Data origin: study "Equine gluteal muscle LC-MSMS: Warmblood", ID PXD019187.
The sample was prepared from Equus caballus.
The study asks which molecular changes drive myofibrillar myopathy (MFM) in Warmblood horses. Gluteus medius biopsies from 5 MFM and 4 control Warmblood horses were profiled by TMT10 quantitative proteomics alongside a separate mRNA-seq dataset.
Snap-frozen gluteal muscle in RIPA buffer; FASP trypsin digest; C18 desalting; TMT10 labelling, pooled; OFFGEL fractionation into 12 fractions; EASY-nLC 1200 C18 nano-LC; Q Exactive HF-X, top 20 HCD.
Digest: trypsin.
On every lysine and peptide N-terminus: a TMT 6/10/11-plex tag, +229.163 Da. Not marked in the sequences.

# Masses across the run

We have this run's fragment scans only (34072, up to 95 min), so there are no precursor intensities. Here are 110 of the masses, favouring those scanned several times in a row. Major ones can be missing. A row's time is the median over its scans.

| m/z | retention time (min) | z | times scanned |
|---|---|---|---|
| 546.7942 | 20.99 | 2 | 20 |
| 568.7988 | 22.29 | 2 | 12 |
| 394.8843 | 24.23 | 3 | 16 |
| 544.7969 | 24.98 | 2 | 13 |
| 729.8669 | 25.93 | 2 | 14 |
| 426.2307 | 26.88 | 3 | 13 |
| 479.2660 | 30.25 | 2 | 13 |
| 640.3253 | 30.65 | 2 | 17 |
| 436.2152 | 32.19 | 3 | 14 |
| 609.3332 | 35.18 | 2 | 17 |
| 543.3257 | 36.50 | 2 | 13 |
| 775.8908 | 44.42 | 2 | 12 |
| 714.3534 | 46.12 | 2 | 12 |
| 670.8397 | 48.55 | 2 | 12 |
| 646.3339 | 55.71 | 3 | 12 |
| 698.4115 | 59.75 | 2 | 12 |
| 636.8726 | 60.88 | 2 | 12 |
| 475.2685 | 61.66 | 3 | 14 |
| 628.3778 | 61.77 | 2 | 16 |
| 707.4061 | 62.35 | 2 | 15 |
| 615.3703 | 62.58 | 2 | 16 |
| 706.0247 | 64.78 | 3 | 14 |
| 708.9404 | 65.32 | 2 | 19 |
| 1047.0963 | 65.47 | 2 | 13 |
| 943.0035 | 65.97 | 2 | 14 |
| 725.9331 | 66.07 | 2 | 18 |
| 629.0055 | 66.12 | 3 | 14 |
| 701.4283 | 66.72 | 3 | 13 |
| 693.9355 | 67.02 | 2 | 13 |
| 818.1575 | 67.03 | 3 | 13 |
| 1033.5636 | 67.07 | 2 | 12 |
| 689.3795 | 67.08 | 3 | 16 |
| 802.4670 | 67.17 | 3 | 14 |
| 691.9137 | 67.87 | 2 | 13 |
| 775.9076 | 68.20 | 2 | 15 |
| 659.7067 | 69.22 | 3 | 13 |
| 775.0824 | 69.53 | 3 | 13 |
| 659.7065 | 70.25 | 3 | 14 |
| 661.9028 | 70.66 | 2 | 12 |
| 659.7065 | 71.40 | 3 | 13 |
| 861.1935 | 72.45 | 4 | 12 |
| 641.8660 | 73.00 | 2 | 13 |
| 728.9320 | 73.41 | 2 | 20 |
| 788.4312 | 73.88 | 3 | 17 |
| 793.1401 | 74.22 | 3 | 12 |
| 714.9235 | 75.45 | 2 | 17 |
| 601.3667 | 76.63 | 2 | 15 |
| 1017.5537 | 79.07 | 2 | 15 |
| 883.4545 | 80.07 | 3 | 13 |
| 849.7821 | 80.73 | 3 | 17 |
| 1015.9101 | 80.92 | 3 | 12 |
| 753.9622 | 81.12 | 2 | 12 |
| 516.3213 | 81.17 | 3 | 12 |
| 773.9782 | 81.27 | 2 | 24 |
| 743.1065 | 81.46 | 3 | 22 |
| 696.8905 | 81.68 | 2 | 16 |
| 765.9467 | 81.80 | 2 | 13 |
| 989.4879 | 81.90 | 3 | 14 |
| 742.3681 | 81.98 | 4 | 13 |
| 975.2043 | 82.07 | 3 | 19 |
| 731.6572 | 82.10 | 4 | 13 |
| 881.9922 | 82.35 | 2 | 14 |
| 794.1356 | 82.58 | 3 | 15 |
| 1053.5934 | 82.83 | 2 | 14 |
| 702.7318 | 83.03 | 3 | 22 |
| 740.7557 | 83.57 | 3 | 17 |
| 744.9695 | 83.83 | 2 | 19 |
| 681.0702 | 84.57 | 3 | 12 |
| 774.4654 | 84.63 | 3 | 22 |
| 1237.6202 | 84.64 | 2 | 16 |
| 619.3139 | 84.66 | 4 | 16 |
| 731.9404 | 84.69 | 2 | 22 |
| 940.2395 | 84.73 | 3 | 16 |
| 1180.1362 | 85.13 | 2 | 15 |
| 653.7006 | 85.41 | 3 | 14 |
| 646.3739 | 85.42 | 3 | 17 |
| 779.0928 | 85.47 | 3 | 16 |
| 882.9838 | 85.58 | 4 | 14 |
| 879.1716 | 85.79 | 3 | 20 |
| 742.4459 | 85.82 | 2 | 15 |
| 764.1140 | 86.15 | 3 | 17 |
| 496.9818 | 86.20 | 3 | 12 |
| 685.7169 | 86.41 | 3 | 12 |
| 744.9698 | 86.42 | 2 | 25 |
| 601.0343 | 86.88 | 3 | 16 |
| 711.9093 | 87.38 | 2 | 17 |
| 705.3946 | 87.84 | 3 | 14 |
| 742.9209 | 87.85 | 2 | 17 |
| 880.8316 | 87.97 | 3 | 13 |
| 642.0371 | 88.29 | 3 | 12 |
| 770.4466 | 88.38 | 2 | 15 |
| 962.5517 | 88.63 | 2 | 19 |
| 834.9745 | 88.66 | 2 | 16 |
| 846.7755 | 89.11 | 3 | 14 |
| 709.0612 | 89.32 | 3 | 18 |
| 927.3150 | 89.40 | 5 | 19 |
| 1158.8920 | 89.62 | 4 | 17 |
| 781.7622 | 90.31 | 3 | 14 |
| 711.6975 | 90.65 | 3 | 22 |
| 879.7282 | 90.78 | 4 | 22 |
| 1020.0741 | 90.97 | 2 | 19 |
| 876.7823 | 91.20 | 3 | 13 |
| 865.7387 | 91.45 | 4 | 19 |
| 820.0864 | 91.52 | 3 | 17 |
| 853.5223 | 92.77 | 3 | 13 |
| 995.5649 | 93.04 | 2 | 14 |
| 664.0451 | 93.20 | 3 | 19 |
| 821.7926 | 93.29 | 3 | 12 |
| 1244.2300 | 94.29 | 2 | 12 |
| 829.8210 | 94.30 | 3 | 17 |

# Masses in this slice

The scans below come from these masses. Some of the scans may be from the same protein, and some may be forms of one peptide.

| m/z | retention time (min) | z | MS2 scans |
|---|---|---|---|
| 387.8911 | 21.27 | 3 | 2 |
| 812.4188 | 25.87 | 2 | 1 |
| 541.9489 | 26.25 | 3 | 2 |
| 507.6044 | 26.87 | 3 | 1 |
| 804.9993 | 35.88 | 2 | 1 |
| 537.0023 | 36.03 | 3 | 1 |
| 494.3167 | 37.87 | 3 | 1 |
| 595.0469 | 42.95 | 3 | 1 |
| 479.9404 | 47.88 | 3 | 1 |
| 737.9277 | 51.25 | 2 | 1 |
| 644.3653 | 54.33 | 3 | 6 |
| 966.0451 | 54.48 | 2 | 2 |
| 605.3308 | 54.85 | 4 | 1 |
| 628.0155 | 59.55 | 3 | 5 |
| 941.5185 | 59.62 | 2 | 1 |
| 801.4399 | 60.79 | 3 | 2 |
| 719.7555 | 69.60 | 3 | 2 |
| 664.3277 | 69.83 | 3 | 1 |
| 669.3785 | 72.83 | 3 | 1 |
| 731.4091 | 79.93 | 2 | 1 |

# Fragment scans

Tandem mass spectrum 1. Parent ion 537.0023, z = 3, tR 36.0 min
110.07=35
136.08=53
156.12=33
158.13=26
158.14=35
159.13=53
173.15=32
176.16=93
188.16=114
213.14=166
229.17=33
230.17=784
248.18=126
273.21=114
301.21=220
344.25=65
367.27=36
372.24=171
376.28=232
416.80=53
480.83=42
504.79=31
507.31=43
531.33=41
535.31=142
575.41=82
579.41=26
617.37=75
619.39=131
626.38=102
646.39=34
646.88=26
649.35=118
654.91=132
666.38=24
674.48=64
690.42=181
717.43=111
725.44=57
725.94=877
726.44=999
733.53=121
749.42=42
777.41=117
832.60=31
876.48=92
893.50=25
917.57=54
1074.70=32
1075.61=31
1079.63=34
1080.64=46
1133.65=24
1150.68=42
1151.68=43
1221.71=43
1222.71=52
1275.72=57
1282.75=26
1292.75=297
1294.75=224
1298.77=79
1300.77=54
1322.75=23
Ions assigned:
m/z 136.08: immonium Y
m/z 230.17: cleaved tag
m/z 273.21: a1
m/z 301.21: b1
m/z 344.25: a2
m/z 367.27: y2++
m/z 372.24: b2
m/z 376.28: y1
m/z 416.80: y3++
m/z 480.83: y4++
m/z 507.31: a3
m/z 531.33: precursor-NH3+++
m/z 535.31: b3
m/z 617.37: b7++
m/z 619.39: y6++
m/z 646.39: y7-NH3++
m/z 649.35: b4
m/z 654.91: y7++
m/z 733.53: y2
m/z 749.42: a5
m/z 777.41: b5
m/z 832.60: y3
m/z 876.48: b6
m/z 1074.70: y5
Peptide matches:
1) AAYNQVKK (prob. 0.99)
From: Cytochrome b-c1 complex subunit 2, mitochondrial (K9K4B9)

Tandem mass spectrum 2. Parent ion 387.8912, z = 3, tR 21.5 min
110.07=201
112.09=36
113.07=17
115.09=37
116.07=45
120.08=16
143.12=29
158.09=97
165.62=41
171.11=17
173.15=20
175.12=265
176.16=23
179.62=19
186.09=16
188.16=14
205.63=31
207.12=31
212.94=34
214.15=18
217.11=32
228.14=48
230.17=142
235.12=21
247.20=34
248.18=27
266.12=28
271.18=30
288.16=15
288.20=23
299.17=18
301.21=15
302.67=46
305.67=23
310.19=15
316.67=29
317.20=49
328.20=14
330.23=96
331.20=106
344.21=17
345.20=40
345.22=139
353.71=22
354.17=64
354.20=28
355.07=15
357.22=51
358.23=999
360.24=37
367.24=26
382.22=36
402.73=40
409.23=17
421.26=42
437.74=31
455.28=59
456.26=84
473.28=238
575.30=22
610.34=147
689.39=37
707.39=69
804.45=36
Ions assigned:
m/z 110.07: immonium H
m/z 112.09: immonium R-NH3
m/z 143.12: int GL-CO
m/z 158.09: y1-NH3
m/z 171.11: int GL
m/z 175.12: y1
m/z 186.09: int QG
m/z 207.12: int PH-CO
m/z 230.17: cleaved tag
m/z 235.12: int PH
m/z 266.12: int HQ
m/z 271.18: y2-NH3
m/z 288.20: y2
m/z 299.17: int QGL
m/z 305.67: y5++
m/z 328.20: y3-NH3
m/z 330.23: a1
m/z 345.20: b4++
m/z 345.22: y3
m/z 354.20: y6++
m/z 358.23: b1
m/z 382.22: precursor-NH3+++
m/z 402.73: y7++
m/z 409.23: b5++
m/z 437.74: b6++
m/z 455.28: b2
m/z 456.26: y4-NH3
m/z 473.28: y4
m/z 610.34: y5
m/z 689.39: b4
m/z 707.39: y6
m/z 804.45: y7
Peptide matches:
1) QPPHQGLR (prob. 0.99)
From: Atlastin GTPase 2 (ATL2, A0A3Q2LRT9)

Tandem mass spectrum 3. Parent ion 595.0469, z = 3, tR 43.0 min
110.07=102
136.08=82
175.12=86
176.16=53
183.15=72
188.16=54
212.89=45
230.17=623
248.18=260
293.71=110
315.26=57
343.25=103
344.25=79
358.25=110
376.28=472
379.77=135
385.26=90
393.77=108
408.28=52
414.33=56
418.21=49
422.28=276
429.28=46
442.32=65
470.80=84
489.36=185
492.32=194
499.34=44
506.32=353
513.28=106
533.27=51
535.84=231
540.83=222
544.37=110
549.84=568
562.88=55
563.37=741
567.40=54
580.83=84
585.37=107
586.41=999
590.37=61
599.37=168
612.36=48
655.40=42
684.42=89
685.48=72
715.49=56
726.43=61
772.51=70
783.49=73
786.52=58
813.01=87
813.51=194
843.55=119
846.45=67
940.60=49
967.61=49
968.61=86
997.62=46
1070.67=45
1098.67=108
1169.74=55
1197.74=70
Ions assigned:
m/z 230.17: cleaved tag
m/z 293.71: y3++
m/z 358.25: b2++
m/z 376.28: y1
m/z 385.26: b3-NH3++
m/z 393.77: b3++
m/z 422.28: b4++
m/z 470.80: b5++
m/z 489.36: y2
m/z 506.32: b6++
m/z 540.83: b7-H2O++
m/z 549.84: b7++
m/z 586.41: y3
m/z 590.37: b8-H2O++
m/z 599.37: b8++
m/z 685.48: y4
m/z 715.49: b2
m/z 772.51: y5
m/z 786.52: b3
m/z 843.55: b4
m/z 940.60: b5
m/z 997.62: y8
m/z 1070.67: a7
m/z 1098.67: b7
m/z 1169.74: a8
m/z 1197.74: b8
Peptide matches:
1) KQAGPASVPLK (prob. 0.99)
From: Protein disulfide-isomerase (PDIA3, A0A9L0SBW6)

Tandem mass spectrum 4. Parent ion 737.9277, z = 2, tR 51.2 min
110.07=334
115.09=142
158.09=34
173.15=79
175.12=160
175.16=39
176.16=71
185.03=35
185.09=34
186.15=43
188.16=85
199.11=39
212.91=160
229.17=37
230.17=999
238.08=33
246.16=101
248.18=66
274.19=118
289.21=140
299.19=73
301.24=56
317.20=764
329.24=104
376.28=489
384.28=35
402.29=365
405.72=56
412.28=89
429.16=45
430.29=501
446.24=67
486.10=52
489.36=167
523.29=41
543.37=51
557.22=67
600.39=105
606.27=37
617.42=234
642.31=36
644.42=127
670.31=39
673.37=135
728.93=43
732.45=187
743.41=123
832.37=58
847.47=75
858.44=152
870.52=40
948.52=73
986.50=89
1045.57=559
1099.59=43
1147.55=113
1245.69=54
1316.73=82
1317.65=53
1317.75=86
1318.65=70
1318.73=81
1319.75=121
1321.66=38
Ions assigned:
m/z 199.11: int PT
m/z 230.17: cleaved tag
m/z 289.21: a1
m/z 317.20: b1
m/z 376.28: y1
m/z 402.29: a2
m/z 412.28: b2-H2O
m/z 429.16: int PTDD
m/z 430.29: b2
m/z 489.36: y2
m/z 523.29: y7++
m/z 557.22: int PTDDQ
m/z 600.39: y3-NH3
m/z 617.42: y3
m/z 670.31: int PTDDQI
m/z 728.93: precursor-H2O++
m/z 732.45: y4
m/z 743.41: b5
m/z 847.47: y5
m/z 858.44: b6
m/z 948.52: y6
m/z 986.50: b7
m/z 1045.57: y7
m/z 1099.59: b8
Peptide matches:
1) SIPTDDQIK (prob. 0.99)
From: NAD(P)H dehydrogenase [quinone] 1 (NQO1, A0A9L0SG59)

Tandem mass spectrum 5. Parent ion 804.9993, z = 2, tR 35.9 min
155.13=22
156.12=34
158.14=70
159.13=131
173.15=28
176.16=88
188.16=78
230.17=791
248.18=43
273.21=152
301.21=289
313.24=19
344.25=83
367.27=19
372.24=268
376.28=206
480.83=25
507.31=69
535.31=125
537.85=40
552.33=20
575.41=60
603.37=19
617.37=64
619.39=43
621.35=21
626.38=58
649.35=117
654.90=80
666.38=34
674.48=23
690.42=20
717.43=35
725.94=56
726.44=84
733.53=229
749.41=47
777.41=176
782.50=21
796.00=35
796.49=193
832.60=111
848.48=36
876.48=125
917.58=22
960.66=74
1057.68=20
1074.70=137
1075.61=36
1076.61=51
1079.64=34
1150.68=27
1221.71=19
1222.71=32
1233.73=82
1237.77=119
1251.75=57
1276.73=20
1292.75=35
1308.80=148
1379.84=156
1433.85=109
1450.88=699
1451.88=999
Same neutral mass as scan 1, at another charge and at about the same time. The peaks in common include that scan's b7++, y1, y2, y3, y4++, y5, y6++ and y7++.
Ions assigned:
m/z 230.17: cleaved tag
m/z 273.21: a1
m/z 301.21: b1
m/z 344.25: a2
m/z 372.24: b2
m/z 376.28: y1
m/z 480.83: y4++
m/z 507.31: a3
m/z 535.31: b3
m/z 537.85: y5++
m/z 617.37: b7++
m/z 619.39: y6++
m/z 621.35: a4
m/z 649.35: b4
m/z 654.90: y7++
m/z 733.53: y2
m/z 749.41: a5
m/z 777.41: b5
m/z 796.00: precursor-H2O++
m/z 796.49: precursor-NH3++
m/z 832.60: y3
m/z 848.48: a6
m/z 876.48: b6
m/z 960.66: y4
m/z 1057.68: y5-NH3
m/z 1074.70: y5
m/z 1233.73: b7
m/z 1237.77: y6
m/z 1308.80: y7
Peptide matches:
1) AAYNQVKK (prob. 0.99)
From: Cytochrome b-c1 complex subunit 2, mitochondrial (K9K4B9)

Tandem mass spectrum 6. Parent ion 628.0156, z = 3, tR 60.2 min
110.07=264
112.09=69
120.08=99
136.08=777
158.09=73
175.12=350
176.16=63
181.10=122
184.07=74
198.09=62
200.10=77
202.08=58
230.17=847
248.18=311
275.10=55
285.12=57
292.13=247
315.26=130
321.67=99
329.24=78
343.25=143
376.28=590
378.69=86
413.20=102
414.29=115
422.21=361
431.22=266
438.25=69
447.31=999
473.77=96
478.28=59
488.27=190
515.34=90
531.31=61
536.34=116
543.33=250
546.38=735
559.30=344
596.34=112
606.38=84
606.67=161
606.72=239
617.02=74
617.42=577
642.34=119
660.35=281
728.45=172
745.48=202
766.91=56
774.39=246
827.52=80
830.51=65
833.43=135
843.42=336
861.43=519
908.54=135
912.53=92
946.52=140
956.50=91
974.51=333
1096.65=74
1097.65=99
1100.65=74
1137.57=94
Ions assigned:
m/z 136.08: immonium Y
m/z 184.07: int SN-H2O
m/z 200.10: int QA
m/z 202.08: int SN
m/z 230.17: cleaved tag
m/z 292.13: int YQ
m/z 376.28: y1
m/z 447.31: y2
m/z 488.27: b3
m/z 531.31: a4
m/z 546.38: y3
m/z 559.30: b4
m/z 617.42: y4
m/z 642.34: b5-H2O
m/z 660.35: b5
m/z 728.45: y5-NH3
m/z 745.48: y5
m/z 774.39: b6
m/z 833.43: a7
m/z 843.42: b7-H2O
m/z 861.43: b7
m/z 908.54: y6
m/z 946.52: a8
m/z 956.50: b8-H2O
m/z 974.51: b8
m/z 1137.57: b9
Peptide matches:
1) GSNATNSLYQAVAK (prob. 0.99)
From: Cytochrome b-c1 complex subunit 2, mitochondrial (K9K4B9)

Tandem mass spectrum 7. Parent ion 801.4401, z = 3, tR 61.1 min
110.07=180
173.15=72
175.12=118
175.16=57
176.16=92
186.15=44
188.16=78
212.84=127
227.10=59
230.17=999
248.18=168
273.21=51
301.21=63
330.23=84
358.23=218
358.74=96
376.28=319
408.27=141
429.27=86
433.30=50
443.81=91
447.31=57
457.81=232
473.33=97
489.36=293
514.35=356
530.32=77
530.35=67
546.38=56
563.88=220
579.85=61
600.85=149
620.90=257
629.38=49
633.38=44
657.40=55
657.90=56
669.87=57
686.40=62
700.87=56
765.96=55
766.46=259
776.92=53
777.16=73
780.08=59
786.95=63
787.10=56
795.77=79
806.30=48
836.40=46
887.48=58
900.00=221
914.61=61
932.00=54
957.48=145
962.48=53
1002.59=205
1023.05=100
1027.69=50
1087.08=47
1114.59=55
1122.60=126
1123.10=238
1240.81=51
Ions assigned:
m/z 230.17: cleaved tag
m/z 330.23: a1
m/z 358.23: b1
m/z 376.28: y1
m/z 429.27: b2
m/z 489.36: y2
m/z 530.32: b3
m/z 579.85: y8++
m/z 629.38: b4
m/z 686.40: b5
m/z 700.87: b11++
m/z 795.77: precursor-NH3+++
m/z 887.48: y14++
m/z 957.48: b16++
m/z 1002.59: y7
m/z 1023.05: y17++
Peptide matches:
1) QATVGDVNTERPGMLDLK (prob. 0.99)
From: Acyl-CoA-binding protein (DBI, A0A5F5PJZ0)

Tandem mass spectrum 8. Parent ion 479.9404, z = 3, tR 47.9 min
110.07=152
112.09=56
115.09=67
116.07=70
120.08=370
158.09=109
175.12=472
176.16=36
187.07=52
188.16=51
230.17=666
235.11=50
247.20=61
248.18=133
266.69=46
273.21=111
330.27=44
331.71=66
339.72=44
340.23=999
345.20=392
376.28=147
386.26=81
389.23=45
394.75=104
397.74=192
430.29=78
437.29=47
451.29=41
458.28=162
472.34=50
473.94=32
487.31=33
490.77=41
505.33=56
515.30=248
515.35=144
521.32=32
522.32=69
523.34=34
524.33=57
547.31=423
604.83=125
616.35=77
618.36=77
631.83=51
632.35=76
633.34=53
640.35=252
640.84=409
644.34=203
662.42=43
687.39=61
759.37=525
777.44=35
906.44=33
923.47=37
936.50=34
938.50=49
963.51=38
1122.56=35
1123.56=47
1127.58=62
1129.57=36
Ions assigned:
m/z 112.09: immonium R-NH3
m/z 120.08: immonium F
m/z 158.09: y1-NH3
m/z 175.12: y1
m/z 187.07: int GE
m/z 230.17: cleaved tag
m/z 266.69: y2++
m/z 331.71: y3-NH3++
m/z 340.23: y3++
m/z 345.20: b1
m/z 389.23: y4-NH3++
m/z 397.74: y4++
m/z 430.29: a2
m/z 458.28: b2
m/z 473.94: precursor-H2O+++
m/z 487.31: a3
m/z 490.77: y6++
m/z 505.33: int FK
m/z 515.30: b3
m/z 515.35: y2-NH3
m/z 547.31: y7++
m/z 616.35: a4
m/z 632.35: b7++
m/z 644.34: b4
m/z 662.42: y3-NH3
m/z 759.37: b5
m/z 777.44: y4-NH3
m/z 906.44: b6
m/z 963.51: y6-NH3
Peptide matches:
1) DIGEDFKR (prob. 0.99)
From: Atlastin GTPase 2 (ATL2, A0A3Q2LRT9)

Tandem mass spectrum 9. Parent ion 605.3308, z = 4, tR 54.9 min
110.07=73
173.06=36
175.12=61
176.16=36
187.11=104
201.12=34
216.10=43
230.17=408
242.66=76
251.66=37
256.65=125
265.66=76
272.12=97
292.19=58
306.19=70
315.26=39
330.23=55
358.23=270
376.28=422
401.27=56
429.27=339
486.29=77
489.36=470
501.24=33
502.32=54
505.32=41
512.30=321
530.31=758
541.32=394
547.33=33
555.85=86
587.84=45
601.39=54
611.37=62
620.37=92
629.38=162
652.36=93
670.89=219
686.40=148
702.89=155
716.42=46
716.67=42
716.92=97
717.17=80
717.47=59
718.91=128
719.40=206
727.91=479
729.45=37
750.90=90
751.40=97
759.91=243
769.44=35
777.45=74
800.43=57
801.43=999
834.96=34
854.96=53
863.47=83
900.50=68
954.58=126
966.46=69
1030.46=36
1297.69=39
Compared with scan 7, the neutral mass is about 16.00 Da heavier. Recurring here: scan 7's b1, b2, b3, b4, b5, y1 and y2. Moved by the same mass, divided by the ion's charge: that scan's y8++ to 587.84.
Ions assigned:
m/z 173.06: int GD
m/z 201.12: int TV
m/z 216.10: int NT
m/z 230.17: cleaved tag
m/z 272.12: int VGD
m/z 330.23: a1
m/z 358.23: b1
m/z 376.28: y1
m/z 401.27: a2
m/z 429.27: b2
m/z 489.36: y2
m/z 501.24: int NTER
m/z 502.32: a3
m/z 512.30: b3-H2O
m/z 530.31: b3
m/z 555.85: y8-CH4SO++
m/z 587.84: y8++
m/z 601.39: a4
m/z 611.37: b4-H2O
m/z 620.37: y9-CH4SO++
m/z 629.38: b4
m/z 652.36: y9++
m/z 670.89: y10-CH4SO++
m/z 686.40: b5
m/z 702.89: y10++
m/z 717.47: y4
m/z 727.91: y11-CH4SO++
m/z 750.90: y11-H2O++
m/z 751.40: y11-NH3++
m/z 759.91: y11++
m/z 801.43: b6
m/z 900.50: b7
m/z 954.58: y7-CH4SO
Peptide matches:
1) QATVGDVNTERPGM[+15.9949]LDLK (prob. 0.99)
From: Acyl-CoA-binding protein (DBI, A0A5F5PJZ0)

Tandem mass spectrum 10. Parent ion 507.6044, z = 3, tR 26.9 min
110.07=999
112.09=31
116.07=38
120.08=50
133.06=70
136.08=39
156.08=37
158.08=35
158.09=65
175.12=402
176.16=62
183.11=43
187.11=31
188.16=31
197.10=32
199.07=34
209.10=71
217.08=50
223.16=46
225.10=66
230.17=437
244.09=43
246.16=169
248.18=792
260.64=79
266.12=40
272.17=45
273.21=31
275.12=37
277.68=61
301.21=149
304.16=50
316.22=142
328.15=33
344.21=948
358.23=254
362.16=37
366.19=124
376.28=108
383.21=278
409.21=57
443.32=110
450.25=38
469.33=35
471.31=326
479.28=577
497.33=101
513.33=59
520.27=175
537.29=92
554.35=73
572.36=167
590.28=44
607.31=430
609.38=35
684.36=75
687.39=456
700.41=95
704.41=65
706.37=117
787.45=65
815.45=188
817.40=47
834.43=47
Ions assigned:
m/z 110.07: immonium H
m/z 112.09: immonium R-NH3
m/z 158.09: y1-NH3
m/z 175.12: y1
m/z 187.11: int VS
m/z 197.10: int SH-CO
m/z 199.07: int TD-H2O
m/z 209.10: int HA
m/z 217.08: int TD
m/z 225.10: int SH
m/z 230.17: cleaved tag
m/z 244.09: int DQ
m/z 246.16: y2
m/z 260.64: y4++
m/z 273.21: a1
m/z 275.12: int HH
m/z 301.21: b1
m/z 304.16: y5++
m/z 358.23: b2
m/z 362.16: int SHH
m/z 366.19: y3-NH3
m/z 383.21: y3
m/z 409.21: y7-NH3++
m/z 443.32: a3
m/z 471.31: b3
m/z 520.27: y4
m/z 554.35: b4-H2O
m/z 572.36: b4
m/z 590.28: y5-NH3
m/z 607.31: y5
m/z 687.39: b5
m/z 706.37: y6
m/z 787.45: a6
m/z 815.45: b6
m/z 817.40: y7-NH3
m/z 834.43: y7
Peptide matches:
1) AGLTDQVSHHAR (prob. 0.99)
From: Atlastin GTPase 2 (ATL2, A0A3Q2LRT9)

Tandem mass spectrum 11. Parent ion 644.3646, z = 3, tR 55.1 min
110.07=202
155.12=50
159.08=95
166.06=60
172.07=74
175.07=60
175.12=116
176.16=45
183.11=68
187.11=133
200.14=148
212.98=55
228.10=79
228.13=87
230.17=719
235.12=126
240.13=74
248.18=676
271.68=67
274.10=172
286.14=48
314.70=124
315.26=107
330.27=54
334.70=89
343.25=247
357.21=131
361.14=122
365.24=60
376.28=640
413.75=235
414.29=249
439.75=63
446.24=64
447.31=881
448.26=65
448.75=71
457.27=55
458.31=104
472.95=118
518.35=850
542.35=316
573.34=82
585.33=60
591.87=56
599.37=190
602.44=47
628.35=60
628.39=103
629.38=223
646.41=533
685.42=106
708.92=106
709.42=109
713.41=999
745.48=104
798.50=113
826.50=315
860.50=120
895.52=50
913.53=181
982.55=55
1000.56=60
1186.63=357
Ions assigned:
m/z 159.08: int SA
m/z 172.07: int GN
m/z 175.07: int SS
m/z 200.14: int NL-CO
m/z 228.13: int NL
m/z 230.17: cleaved tag
m/z 274.10: int SAD
m/z 286.14: int ADV
m/z 315.26: a1
m/z 343.25: b1
m/z 361.14: int SSAD
m/z 376.28: y1
m/z 414.29: b2
m/z 447.31: y2
m/z 457.27: y7-H2O++
m/z 518.35: y3
m/z 542.35: b3
m/z 599.37: b4
m/z 629.38: y4-NH3
m/z 646.41: y4
m/z 685.42: a5
m/z 713.41: b5
m/z 745.48: y5
m/z 798.50: a6
m/z 826.50: b6
m/z 860.50: y6
m/z 895.52: b7-H2O
m/z 913.53: b7
m/z 982.55: b8-H2O
m/z 1000.56: b8
m/z 1186.63: b10
Peptide matches:
1) IAQGNLSSADVQAAK (prob. 0.99)
From: Cytochrome b-c1 complex subunit 2, mitochondrial (K9K4B9)

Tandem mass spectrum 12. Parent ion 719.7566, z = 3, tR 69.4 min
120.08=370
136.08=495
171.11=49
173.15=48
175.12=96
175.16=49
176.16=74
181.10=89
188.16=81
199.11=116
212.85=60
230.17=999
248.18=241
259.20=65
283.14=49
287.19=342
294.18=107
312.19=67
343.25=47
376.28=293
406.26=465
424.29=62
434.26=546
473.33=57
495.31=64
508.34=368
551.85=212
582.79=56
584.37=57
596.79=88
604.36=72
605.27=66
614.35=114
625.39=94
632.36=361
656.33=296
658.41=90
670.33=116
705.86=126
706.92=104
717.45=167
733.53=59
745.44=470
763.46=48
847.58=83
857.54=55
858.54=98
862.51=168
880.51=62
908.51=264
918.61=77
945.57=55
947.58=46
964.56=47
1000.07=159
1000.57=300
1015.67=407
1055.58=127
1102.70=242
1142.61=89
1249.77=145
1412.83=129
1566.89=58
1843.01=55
Ions assigned:
m/z 120.08: immonium F
m/z 136.08: immonium Y
m/z 171.11: int PT-CO
m/z 181.10: int PT-H2O
m/z 199.11: int PT
m/z 230.17: cleaved tag
m/z 259.20: a1
m/z 287.19: b1
m/z 294.18: int PTI-H2O
m/z 312.19: int PTI
m/z 376.28: y1
m/z 406.26: a2
m/z 424.29: y3++
m/z 434.26: b2
m/z 508.34: y5++
m/z 551.85: y6++
m/z 604.36: a4
m/z 614.35: b4-H2O
m/z 625.39: y7++
m/z 632.36: b4
m/z 706.92: y8++
m/z 717.45: a5
m/z 733.53: y2
m/z 745.44: b5
m/z 763.46: y9++
m/z 847.58: y3
m/z 862.51: y11++
m/z 880.51: a6
m/z 908.51: b6
m/z 918.61: y4
m/z 1015.67: y5
m/z 1055.58: b7
m/z 1102.70: y6
m/z 1142.61: b8
m/z 1249.77: y7
m/z 1412.83: y8
Peptide matches:
1) GFPTIYFSPANKK (prob. 0.99)
From: Protein disulfide-isomerase (PDIA3, A0A9L0SBW6)

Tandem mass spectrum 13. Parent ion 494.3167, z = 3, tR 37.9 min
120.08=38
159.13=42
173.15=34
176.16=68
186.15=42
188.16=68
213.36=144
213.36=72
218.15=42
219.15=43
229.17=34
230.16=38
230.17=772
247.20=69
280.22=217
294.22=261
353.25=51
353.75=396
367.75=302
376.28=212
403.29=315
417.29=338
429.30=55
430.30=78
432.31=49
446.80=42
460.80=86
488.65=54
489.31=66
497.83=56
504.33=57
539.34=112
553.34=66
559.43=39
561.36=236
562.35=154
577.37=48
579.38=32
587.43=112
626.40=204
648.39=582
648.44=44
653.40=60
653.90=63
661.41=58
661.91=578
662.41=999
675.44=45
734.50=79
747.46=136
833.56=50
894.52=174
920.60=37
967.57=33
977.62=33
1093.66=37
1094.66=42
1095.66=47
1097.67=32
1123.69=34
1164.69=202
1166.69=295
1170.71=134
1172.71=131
Ions assigned:
m/z 120.08: immonium F
m/z 230.17: cleaved tag
m/z 294.22: b1++
m/z 367.75: b2++
m/z 376.28: y1
m/z 417.29: b3++
m/z 460.80: b4++
m/z 488.65: precursor-NH3+++
m/z 489.31: b5++
m/z 504.33: y2
m/z 553.34: b6++
m/z 559.43: a1
m/z 561.36: y3
m/z 587.43: b1
m/z 648.39: y4
m/z 734.50: b2
m/z 747.46: y5
m/z 833.56: b3
m/z 894.52: y6
m/z 920.60: b4
m/z 977.62: b5
Peptide matches:
1) KFVSGQK (prob. 0.99)
From: Cytochrome b-c1 complex subunit 2, mitochondrial (K9K4B9)

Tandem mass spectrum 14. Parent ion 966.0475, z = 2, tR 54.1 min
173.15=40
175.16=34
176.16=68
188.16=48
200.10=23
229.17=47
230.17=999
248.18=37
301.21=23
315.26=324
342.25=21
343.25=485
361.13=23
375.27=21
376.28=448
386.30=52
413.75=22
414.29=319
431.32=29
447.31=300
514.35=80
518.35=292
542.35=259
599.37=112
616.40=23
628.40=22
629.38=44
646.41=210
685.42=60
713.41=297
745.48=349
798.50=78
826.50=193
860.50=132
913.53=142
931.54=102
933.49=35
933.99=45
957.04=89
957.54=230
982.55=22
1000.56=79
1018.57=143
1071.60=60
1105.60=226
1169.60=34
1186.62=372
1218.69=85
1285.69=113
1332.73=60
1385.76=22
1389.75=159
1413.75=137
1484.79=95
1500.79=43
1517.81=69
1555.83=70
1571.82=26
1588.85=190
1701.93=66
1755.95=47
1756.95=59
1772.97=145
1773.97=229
The same neutral mass as scan 11, at another charge. Shared peaks include scan 11's b8, b10, y1, y2, y3, y4, y5 and y6.
Ions assigned:
m/z 200.10: int AQ
m/z 230.17: cleaved tag
m/z 315.26: a1
m/z 343.25: b1
m/z 361.13: int SSAD
m/z 376.28: y1
m/z 386.30: a2
m/z 414.29: b2
m/z 447.31: y2
m/z 514.35: a3
m/z 518.35: y3
m/z 542.35: b3
m/z 599.37: b4
m/z 628.40: y4-H2O
m/z 629.38: y4-NH3
m/z 646.41: y4
m/z 685.42: a5
m/z 713.41: b5
m/z 745.48: y5
m/z 798.50: a6
m/z 826.50: b6
m/z 860.50: y6
m/z 913.53: b7
m/z 931.54: y7
m/z 957.04: precursor-H2O++
m/z 957.54: precursor-NH3++
m/z 982.55: b8-H2O
m/z 1000.56: b8
m/z 1018.57: y8
m/z 1071.60: b9
m/z 1105.60: y9
m/z 1169.60: b10-NH3
m/z 1186.62: b10
m/z 1218.69: y10
m/z 1285.69: b11
m/z 1332.73: y11
m/z 1385.76: a12
m/z 1389.75: y12
m/z 1413.75: b12
m/z 1484.79: b13
m/z 1500.79: y13-NH3
m/z 1517.81: y13
m/z 1555.83: b14
m/z 1571.82: y14-NH3
m/z 1588.85: y14
Peptide matches:
1) IAQGNLSSADVQAAK (prob. 0.99)
From: Cytochrome b-c1 complex subunit 2, mitochondrial (K9K4B9)

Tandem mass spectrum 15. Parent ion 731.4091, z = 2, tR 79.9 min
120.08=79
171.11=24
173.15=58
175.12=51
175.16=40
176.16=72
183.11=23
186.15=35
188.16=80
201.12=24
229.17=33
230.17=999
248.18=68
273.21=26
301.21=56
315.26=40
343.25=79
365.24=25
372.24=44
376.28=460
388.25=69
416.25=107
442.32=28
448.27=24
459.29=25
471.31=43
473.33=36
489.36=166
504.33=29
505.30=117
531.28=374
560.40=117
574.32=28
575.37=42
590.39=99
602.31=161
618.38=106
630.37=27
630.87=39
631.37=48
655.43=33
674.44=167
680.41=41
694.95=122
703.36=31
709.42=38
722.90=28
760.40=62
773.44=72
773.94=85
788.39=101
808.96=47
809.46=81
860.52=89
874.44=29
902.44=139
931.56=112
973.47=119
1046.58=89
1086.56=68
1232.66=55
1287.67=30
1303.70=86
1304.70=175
Ions assigned:
m/z 230.17: cleaved tag
m/z 376.28: y1
m/z 388.25: a1
m/z 416.25: b1
m/z 489.36: y2
m/z 531.28: b2
m/z 560.40: y3
m/z 574.32: a3
m/z 602.31: b3
m/z 674.44: y4
m/z 722.90: precursor-NH3++
m/z 760.40: a4
m/z 788.39: b4
m/z 860.52: y5
m/z 874.44: a5
m/z 902.44: b5
m/z 931.56: y6
m/z 973.47: b6
m/z 1046.58: y7
m/z 1086.56: b7
Peptide matches:
1) WDAWNALK (prob. 0.99)
From: Acyl-CoA-binding protein (DBI, A0A5F5PJZ0)

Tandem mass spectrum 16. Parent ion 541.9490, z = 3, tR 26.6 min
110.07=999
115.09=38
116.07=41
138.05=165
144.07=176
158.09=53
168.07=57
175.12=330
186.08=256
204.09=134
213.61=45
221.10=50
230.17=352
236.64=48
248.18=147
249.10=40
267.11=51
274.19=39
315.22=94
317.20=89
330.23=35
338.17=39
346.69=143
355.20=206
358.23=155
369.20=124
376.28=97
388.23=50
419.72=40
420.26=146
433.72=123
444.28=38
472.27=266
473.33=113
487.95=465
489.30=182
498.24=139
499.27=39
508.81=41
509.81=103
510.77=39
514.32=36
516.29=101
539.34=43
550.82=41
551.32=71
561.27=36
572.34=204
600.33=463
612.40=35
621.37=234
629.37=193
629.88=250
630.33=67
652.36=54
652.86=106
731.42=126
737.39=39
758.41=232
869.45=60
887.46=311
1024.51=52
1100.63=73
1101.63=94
Ions assigned:
m/z 110.07: immonium H
m/z 158.09: y1-NH3
m/z 175.12: y1
m/z 230.17: cleaved tag
m/z 249.10: int HE-H2O
m/z 267.11: int HE
m/z 274.19: y2
m/z 330.23: a1
m/z 358.23: b1
m/z 369.20: b4++
m/z 388.23: y3
m/z 433.72: b5++
m/z 444.28: a2
m/z 472.27: b2
m/z 498.24: b6++
m/z 499.27: y4-NH3
m/z 516.29: y4
m/z 572.34: a3
m/z 600.33: b3
m/z 629.37: y5
m/z 737.39: b4
m/z 758.41: y6
m/z 869.45: y7-H2O
m/z 887.46: y7
m/z 1024.51: y8
Peptide matches:
1) QNQHEELQNVR (prob. 0.99)
From: Atlastin GTPase 2 (ATL2, A0A3Q2LRT9)

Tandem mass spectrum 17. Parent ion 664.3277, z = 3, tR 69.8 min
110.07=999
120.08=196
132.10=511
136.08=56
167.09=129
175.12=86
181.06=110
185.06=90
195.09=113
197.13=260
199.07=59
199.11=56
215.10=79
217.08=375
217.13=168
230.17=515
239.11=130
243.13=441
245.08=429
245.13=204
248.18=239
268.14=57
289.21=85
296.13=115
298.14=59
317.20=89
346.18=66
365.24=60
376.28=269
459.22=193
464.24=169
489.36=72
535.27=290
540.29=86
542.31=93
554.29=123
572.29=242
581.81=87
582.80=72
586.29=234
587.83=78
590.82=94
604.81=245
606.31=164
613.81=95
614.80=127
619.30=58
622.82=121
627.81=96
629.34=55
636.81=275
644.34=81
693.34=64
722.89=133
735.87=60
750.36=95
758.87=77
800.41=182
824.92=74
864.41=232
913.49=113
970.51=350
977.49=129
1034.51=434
Ions assigned:
m/z 110.07: immonium H
m/z 120.08: immonium F
m/z 132.10: y1
m/z 167.09: int GH-CO
m/z 195.09: int GH
m/z 199.11: int TP
m/z 215.10: int VD
m/z 217.08: int DE-CO
m/z 217.13: int PF-CO
m/z 230.17: cleaved tag
m/z 239.11: int HT
m/z 243.13: y2-H2O
m/z 245.08: int DE
m/z 245.13: int PF
m/z 289.21: a1
m/z 296.13: int GHT
m/z 317.20: b1
m/z 346.18: int TPF
m/z 459.22: int PFVD
m/z 464.24: b2
m/z 535.27: b3
m/z 542.31: b4-CH4SO
m/z 586.29: b10++
m/z 606.31: b4
m/z 627.81: b11-H2O++
m/z 629.34: b5-CH4SO
m/z 636.81: b11++
m/z 693.34: b5
m/z 750.36: b6
m/z 758.87: b13++
m/z 800.41: b7-CH4SO
m/z 864.41: b7
m/z 913.49: b8-CH4SO
m/z 970.51: b9-CH4SO
m/z 977.49: b8
m/z 1034.51: b9
Peptide matches:
1) SM[+15.9949]AASGNLGHTPFVDEL (prob. 0.99)
From: Cytochrome b-c1 complex subunit 2, mitochondrial (K9K4B9)

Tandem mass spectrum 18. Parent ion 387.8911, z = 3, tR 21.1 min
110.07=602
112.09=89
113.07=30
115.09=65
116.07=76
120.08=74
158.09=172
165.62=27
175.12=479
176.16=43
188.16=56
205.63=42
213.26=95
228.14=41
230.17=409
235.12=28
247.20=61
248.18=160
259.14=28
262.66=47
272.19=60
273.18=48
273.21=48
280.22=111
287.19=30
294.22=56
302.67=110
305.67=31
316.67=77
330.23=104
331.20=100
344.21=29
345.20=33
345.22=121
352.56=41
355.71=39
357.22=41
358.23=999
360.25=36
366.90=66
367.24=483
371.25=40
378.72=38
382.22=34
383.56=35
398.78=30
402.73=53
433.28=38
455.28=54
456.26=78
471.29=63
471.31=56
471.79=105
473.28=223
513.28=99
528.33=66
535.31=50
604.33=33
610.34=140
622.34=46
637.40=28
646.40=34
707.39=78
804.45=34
Same precursor as scan 2 and at about the same time. Shared peaks include that scan's y1, y3, y4, y5, y5++, y6, y7 and y7++.
Ions assigned:
m/z 110.07: immonium H
m/z 112.09: immonium R-NH3
m/z 158.09: y1-NH3
m/z 175.12: y1
m/z 230.17: cleaved tag
m/z 235.12: int PH
m/z 305.67: y5++
m/z 330.23: a1
m/z 345.20: b4++
m/z 345.22: y3
m/z 358.23: b1
m/z 382.22: precursor-NH3+++
m/z 402.73: y7++
m/z 455.28: b2
m/z 456.26: y4-NH3
m/z 473.28: y4
m/z 535.31: b3-NH3
m/z 610.34: y5
m/z 707.39: y6
m/z 804.45: y7
Peptide matches:
1) QPPHQGLR (prob. 0.99)
From: Atlastin GTPase 2 (ATL2, A0A3Q2LRT9)

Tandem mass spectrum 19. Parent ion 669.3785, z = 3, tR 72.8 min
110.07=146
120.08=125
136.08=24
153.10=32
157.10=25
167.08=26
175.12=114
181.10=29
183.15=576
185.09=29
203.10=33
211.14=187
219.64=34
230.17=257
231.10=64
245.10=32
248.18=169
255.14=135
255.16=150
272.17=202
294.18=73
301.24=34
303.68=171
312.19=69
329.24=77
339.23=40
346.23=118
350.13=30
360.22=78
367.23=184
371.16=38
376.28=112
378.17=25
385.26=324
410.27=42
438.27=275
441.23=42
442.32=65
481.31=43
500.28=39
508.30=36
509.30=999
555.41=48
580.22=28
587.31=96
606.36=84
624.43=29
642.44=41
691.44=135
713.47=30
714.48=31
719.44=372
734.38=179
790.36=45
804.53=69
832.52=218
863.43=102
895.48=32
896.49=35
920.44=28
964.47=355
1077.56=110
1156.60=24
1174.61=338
Ions assigned:
m/z 110.07: immonium H
m/z 120.08: immonium F
m/z 175.12: y1
m/z 183.15: int PI-CO
m/z 203.10: int TE-CO
m/z 211.14: int PI
m/z 219.64: b2++
m/z 230.17: cleaved tag
m/z 231.10: int TE
m/z 255.14: y2-NH3
m/z 255.16: b3++
m/z 272.17: y2
m/z 294.18: int PIT-H2O
m/z 303.68: b4++
m/z 312.19: int PIT
m/z 339.23: a1
m/z 350.13: int FSD
m/z 360.22: b5++
m/z 367.23: b1
m/z 378.17: int TEF
m/z 385.26: y3
m/z 410.27: a2
m/z 438.27: b2
m/z 441.23: int PITE
m/z 481.31: a3
m/z 500.28: y4
m/z 509.30: b3
m/z 587.31: y5
m/z 606.36: b4
m/z 691.44: a5
m/z 719.44: b5
m/z 734.38: y6
m/z 804.53: a6
m/z 832.52: b6
m/z 863.43: y7
m/z 964.47: y8
m/z 1077.56: y9
m/z 1156.60: y10-H2O
m/z 1174.61: y10
Peptide matches:
1) HAAPILPITEFSDIPR (prob. 0.99)
From: Thymopoietin (TMPO, F7CPD9)

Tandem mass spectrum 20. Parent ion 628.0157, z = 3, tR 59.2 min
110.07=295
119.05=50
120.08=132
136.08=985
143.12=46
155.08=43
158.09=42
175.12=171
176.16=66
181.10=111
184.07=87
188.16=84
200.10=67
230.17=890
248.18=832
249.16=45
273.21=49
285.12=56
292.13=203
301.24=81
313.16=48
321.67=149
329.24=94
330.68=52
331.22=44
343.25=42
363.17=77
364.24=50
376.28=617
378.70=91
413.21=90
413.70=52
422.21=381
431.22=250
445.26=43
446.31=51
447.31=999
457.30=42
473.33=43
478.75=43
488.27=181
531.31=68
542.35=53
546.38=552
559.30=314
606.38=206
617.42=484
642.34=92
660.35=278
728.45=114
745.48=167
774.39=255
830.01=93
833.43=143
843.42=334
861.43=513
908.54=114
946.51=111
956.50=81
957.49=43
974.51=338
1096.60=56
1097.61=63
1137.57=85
The same precursor as scan 6. Recurring here: that scan's b8, b9, y1, y2, y3, y4, y5 and y6.
Ions assigned:
m/z 136.08: immonium Y
m/z 200.10: int QA
m/z 230.17: cleaved tag
m/z 292.13: int YQ
m/z 363.17: int YQA
m/z 376.28: y1
m/z 447.31: y2
m/z 488.27: b3
m/z 531.31: a4
m/z 546.38: y3
m/z 559.30: b4
m/z 617.42: y4
m/z 642.34: b5-H2O
m/z 660.35: b5
m/z 728.45: y5-NH3
m/z 745.48: y5
m/z 774.39: b6
m/z 833.43: a7
m/z 843.42: b7-H2O
m/z 861.43: b7
m/z 908.54: y6
m/z 946.51: a8
m/z 956.50: b8-H2O
m/z 957.49: b8-NH3
m/z 974.51: b8
m/z 1137.57: b9
Peptide matches:
1) GSNATNSLYQAVAK (prob. 0.99)
From: Cytochrome b-c1 complex subunit 2, mitochondrial (K9K4B9)

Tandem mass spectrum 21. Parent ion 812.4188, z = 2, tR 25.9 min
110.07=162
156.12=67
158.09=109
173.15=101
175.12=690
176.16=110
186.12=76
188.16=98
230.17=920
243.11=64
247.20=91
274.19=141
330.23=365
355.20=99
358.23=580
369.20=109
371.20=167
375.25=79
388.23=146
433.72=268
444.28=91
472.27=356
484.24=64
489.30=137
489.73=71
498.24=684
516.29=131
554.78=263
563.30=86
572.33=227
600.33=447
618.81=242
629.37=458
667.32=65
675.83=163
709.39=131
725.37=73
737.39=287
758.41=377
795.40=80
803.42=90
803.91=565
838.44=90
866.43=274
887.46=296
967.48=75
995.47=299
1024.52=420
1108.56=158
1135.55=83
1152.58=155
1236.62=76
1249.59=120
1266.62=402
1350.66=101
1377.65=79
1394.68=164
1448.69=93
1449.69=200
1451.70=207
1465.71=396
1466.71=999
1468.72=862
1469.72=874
Same neutral mass as scan 16, at another charge. The peaks in common include scan 16's y1, y2, y3, y4, y5, y6, y7 and y8.
Ions assigned:
m/z 110.07: immonium H
m/z 158.09: y1-NH3
m/z 175.12: y1
m/z 230.17: cleaved tag
m/z 243.11: int NQ
m/z 274.19: y2
m/z 330.23: a1
m/z 358.23: b1
m/z 371.20: y3-NH3
m/z 388.23: y3
m/z 433.72: b5++
m/z 444.28: a2
m/z 472.27: b2
m/z 489.73: b6-NH3++
m/z 498.24: b6++
m/z 516.29: y4
m/z 554.78: b7++
m/z 572.33: a3
m/z 600.33: b3
m/z 618.81: b8++
m/z 629.37: y5
m/z 667.32: b9-NH3++
m/z 675.83: b9++
m/z 709.39: a4
m/z 725.37: b10++
m/z 737.39: b4
m/z 758.41: y6
m/z 803.42: precursor-H2O++
m/z 803.91: precursor-NH3++
m/z 838.44: a5
m/z 866.43: b5
m/z 887.46: y7
m/z 967.48: a6
m/z 995.47: b6
m/z 1024.52: y8
m/z 1108.56: b7
m/z 1135.55: y9-NH3
m/z 1152.58: y9
m/z 1236.62: b8
m/z 1249.59: y10-NH3
m/z 1266.62: y10
m/z 1350.66: b9
Peptide matches:
1) QNQHEELQNVR (prob. 0.99)
From: Atlastin GTPase 2 (ATL2, A0A3Q2LRT9)

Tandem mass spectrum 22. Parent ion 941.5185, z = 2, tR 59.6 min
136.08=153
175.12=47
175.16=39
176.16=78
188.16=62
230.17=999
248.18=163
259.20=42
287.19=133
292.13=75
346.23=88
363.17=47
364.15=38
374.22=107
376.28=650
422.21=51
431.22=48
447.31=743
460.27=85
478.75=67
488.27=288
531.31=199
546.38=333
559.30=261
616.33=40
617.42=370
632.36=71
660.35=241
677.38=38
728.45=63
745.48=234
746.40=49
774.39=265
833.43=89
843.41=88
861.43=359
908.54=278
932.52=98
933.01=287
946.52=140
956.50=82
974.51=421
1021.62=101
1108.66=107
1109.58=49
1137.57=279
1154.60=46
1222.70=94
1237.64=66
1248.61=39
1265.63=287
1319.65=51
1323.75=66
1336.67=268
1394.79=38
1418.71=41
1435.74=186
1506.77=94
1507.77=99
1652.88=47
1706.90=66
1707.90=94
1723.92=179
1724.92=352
The same neutral mass as scan 6, at another charge. Recurring here: that scan's b8, b9, y1, y2, y3, y4, y5 and y6.
Ions assigned:
m/z 136.08: immonium Y
m/z 230.17: cleaved tag
m/z 259.20: a1
m/z 287.19: b1
m/z 292.13: int YQ
m/z 346.23: a2
m/z 363.17: int YQA
m/z 374.22: b2
m/z 376.28: y1
m/z 447.31: y2
m/z 460.27: a3
m/z 488.27: b3
m/z 531.31: a4
m/z 546.38: y3
m/z 559.30: b4
m/z 617.42: y4
m/z 632.36: a5
m/z 660.35: b5
m/z 728.45: y5-NH3
m/z 745.48: y5
m/z 746.40: y12-NH3++
m/z 774.39: b6
m/z 833.43: a7
m/z 843.41: b7-H2O
m/z 861.43: b7
m/z 908.54: y6
m/z 932.52: precursor-H2O++
m/z 933.01: precursor-NH3++
m/z 946.52: a8
m/z 956.50: b8-H2O
m/z 974.51: b8
m/z 1021.62: y7
m/z 1108.66: y8
m/z 1109.58: a9
m/z 1137.57: b9
m/z 1222.70: y9
m/z 1237.64: a10
m/z 1248.61: b10-NH3
m/z 1265.63: b10
m/z 1319.65: b11-NH3
m/z 1323.75: y10
m/z 1336.67: b11
m/z 1394.79: y11
m/z 1418.71: b12-NH3
m/z 1435.74: b12
m/z 1506.77: b13
m/z 1507.77: b13 M+1
Peptide matches:
1) GSNATNSLYQAVAK (prob. 0.99)
From: Cytochrome b-c1 complex subunit 2, mitochondrial (K9K4B9)

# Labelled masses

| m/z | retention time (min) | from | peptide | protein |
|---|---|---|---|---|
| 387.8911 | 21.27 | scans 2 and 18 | QPPHQGLR | ATL2 |
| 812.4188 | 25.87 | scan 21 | QNQHEELQNVR | ATL2 |
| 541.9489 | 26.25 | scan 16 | QNQHEELQNVR | ATL2 |
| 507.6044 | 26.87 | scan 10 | AGLTDQVSHHAR | ATL2 |
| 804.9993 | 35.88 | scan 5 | AAYNQVKK | Cytochrome b-c1 complex subunit 2, mitochondrial (K9K4B9) |
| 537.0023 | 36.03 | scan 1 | AAYNQVKK | Cytochrome b-c1 complex subunit 2, mitochondrial (K9K4B9) |
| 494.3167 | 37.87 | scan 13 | KFVSGQK | Cytochrome b-c1 complex subunit 2, mitochondrial (K9K4B9) |
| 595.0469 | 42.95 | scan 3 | KQAGPASVPLK | PDIA3 |
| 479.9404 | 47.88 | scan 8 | DIGEDFKR | ATL2 |
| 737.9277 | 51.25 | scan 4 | SIPTDDQIK | NQO1 |
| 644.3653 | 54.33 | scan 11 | IAQGNLSSADVQAAK | Cytochrome b-c1 complex subunit 2, mitochondrial (K9K4B9) |
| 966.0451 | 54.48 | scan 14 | IAQGNLSSADVQAAK | Cytochrome b-c1 complex subunit 2, mitochondrial (K9K4B9) |
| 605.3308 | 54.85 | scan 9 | QATVGDVNTERPGM[+15.9949]LDLK | DBI |
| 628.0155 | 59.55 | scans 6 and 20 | GSNATNSLYQAVAK | Cytochrome b-c1 complex subunit 2, mitochondrial (K9K4B9) |
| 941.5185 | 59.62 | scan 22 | GSNATNSLYQAVAK | Cytochrome b-c1 complex subunit 2, mitochondrial (K9K4B9) |
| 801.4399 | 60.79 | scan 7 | QATVGDVNTERPGMLDLK | DBI |
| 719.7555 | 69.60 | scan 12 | GFPTIYFSPANKK | PDIA3 |
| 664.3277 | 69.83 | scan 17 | SM[+15.9949]AASGNLGHTPFVDEL | Cytochrome b-c1 complex subunit 2, mitochondrial (K9K4B9) |
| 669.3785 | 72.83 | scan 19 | HAAPILPITEFSDIPR | TMPO |
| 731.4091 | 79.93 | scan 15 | WDAWNALK | DBI |

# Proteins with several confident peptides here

- Scans 1, 5, 6, 11, 13, 14, 17, 20 and 22: 5 peptides of Cytochrome b-c1 complex subunit 2, mitochondrial (K9K4B9). These scans cover residues 302-315, 353-375 and 430-453 of its 453 residues.
- Scans 2, 8, 10, 16, 18 and 21: 4 peptides of Atlastin GTPase 2 (ATL2, A0A3Q2LRT9). These scans cover residues 11-18, 258-268, 302-309 and 555-566 of its 570 residues.
- Scans 3 and 12: 2 peptides of Protein disulfide-isomerase (PDIA3, A0A9L0SBW6). These scans cover residues 130-140 and 456-468 of its 512 residues.
- Scans 7, 9 and 15: 2 peptides of Acyl-CoA-binding protein (DBI, A0A5F5PJZ0). These scans cover residues 95-112 and 117-124 of its 148 residues.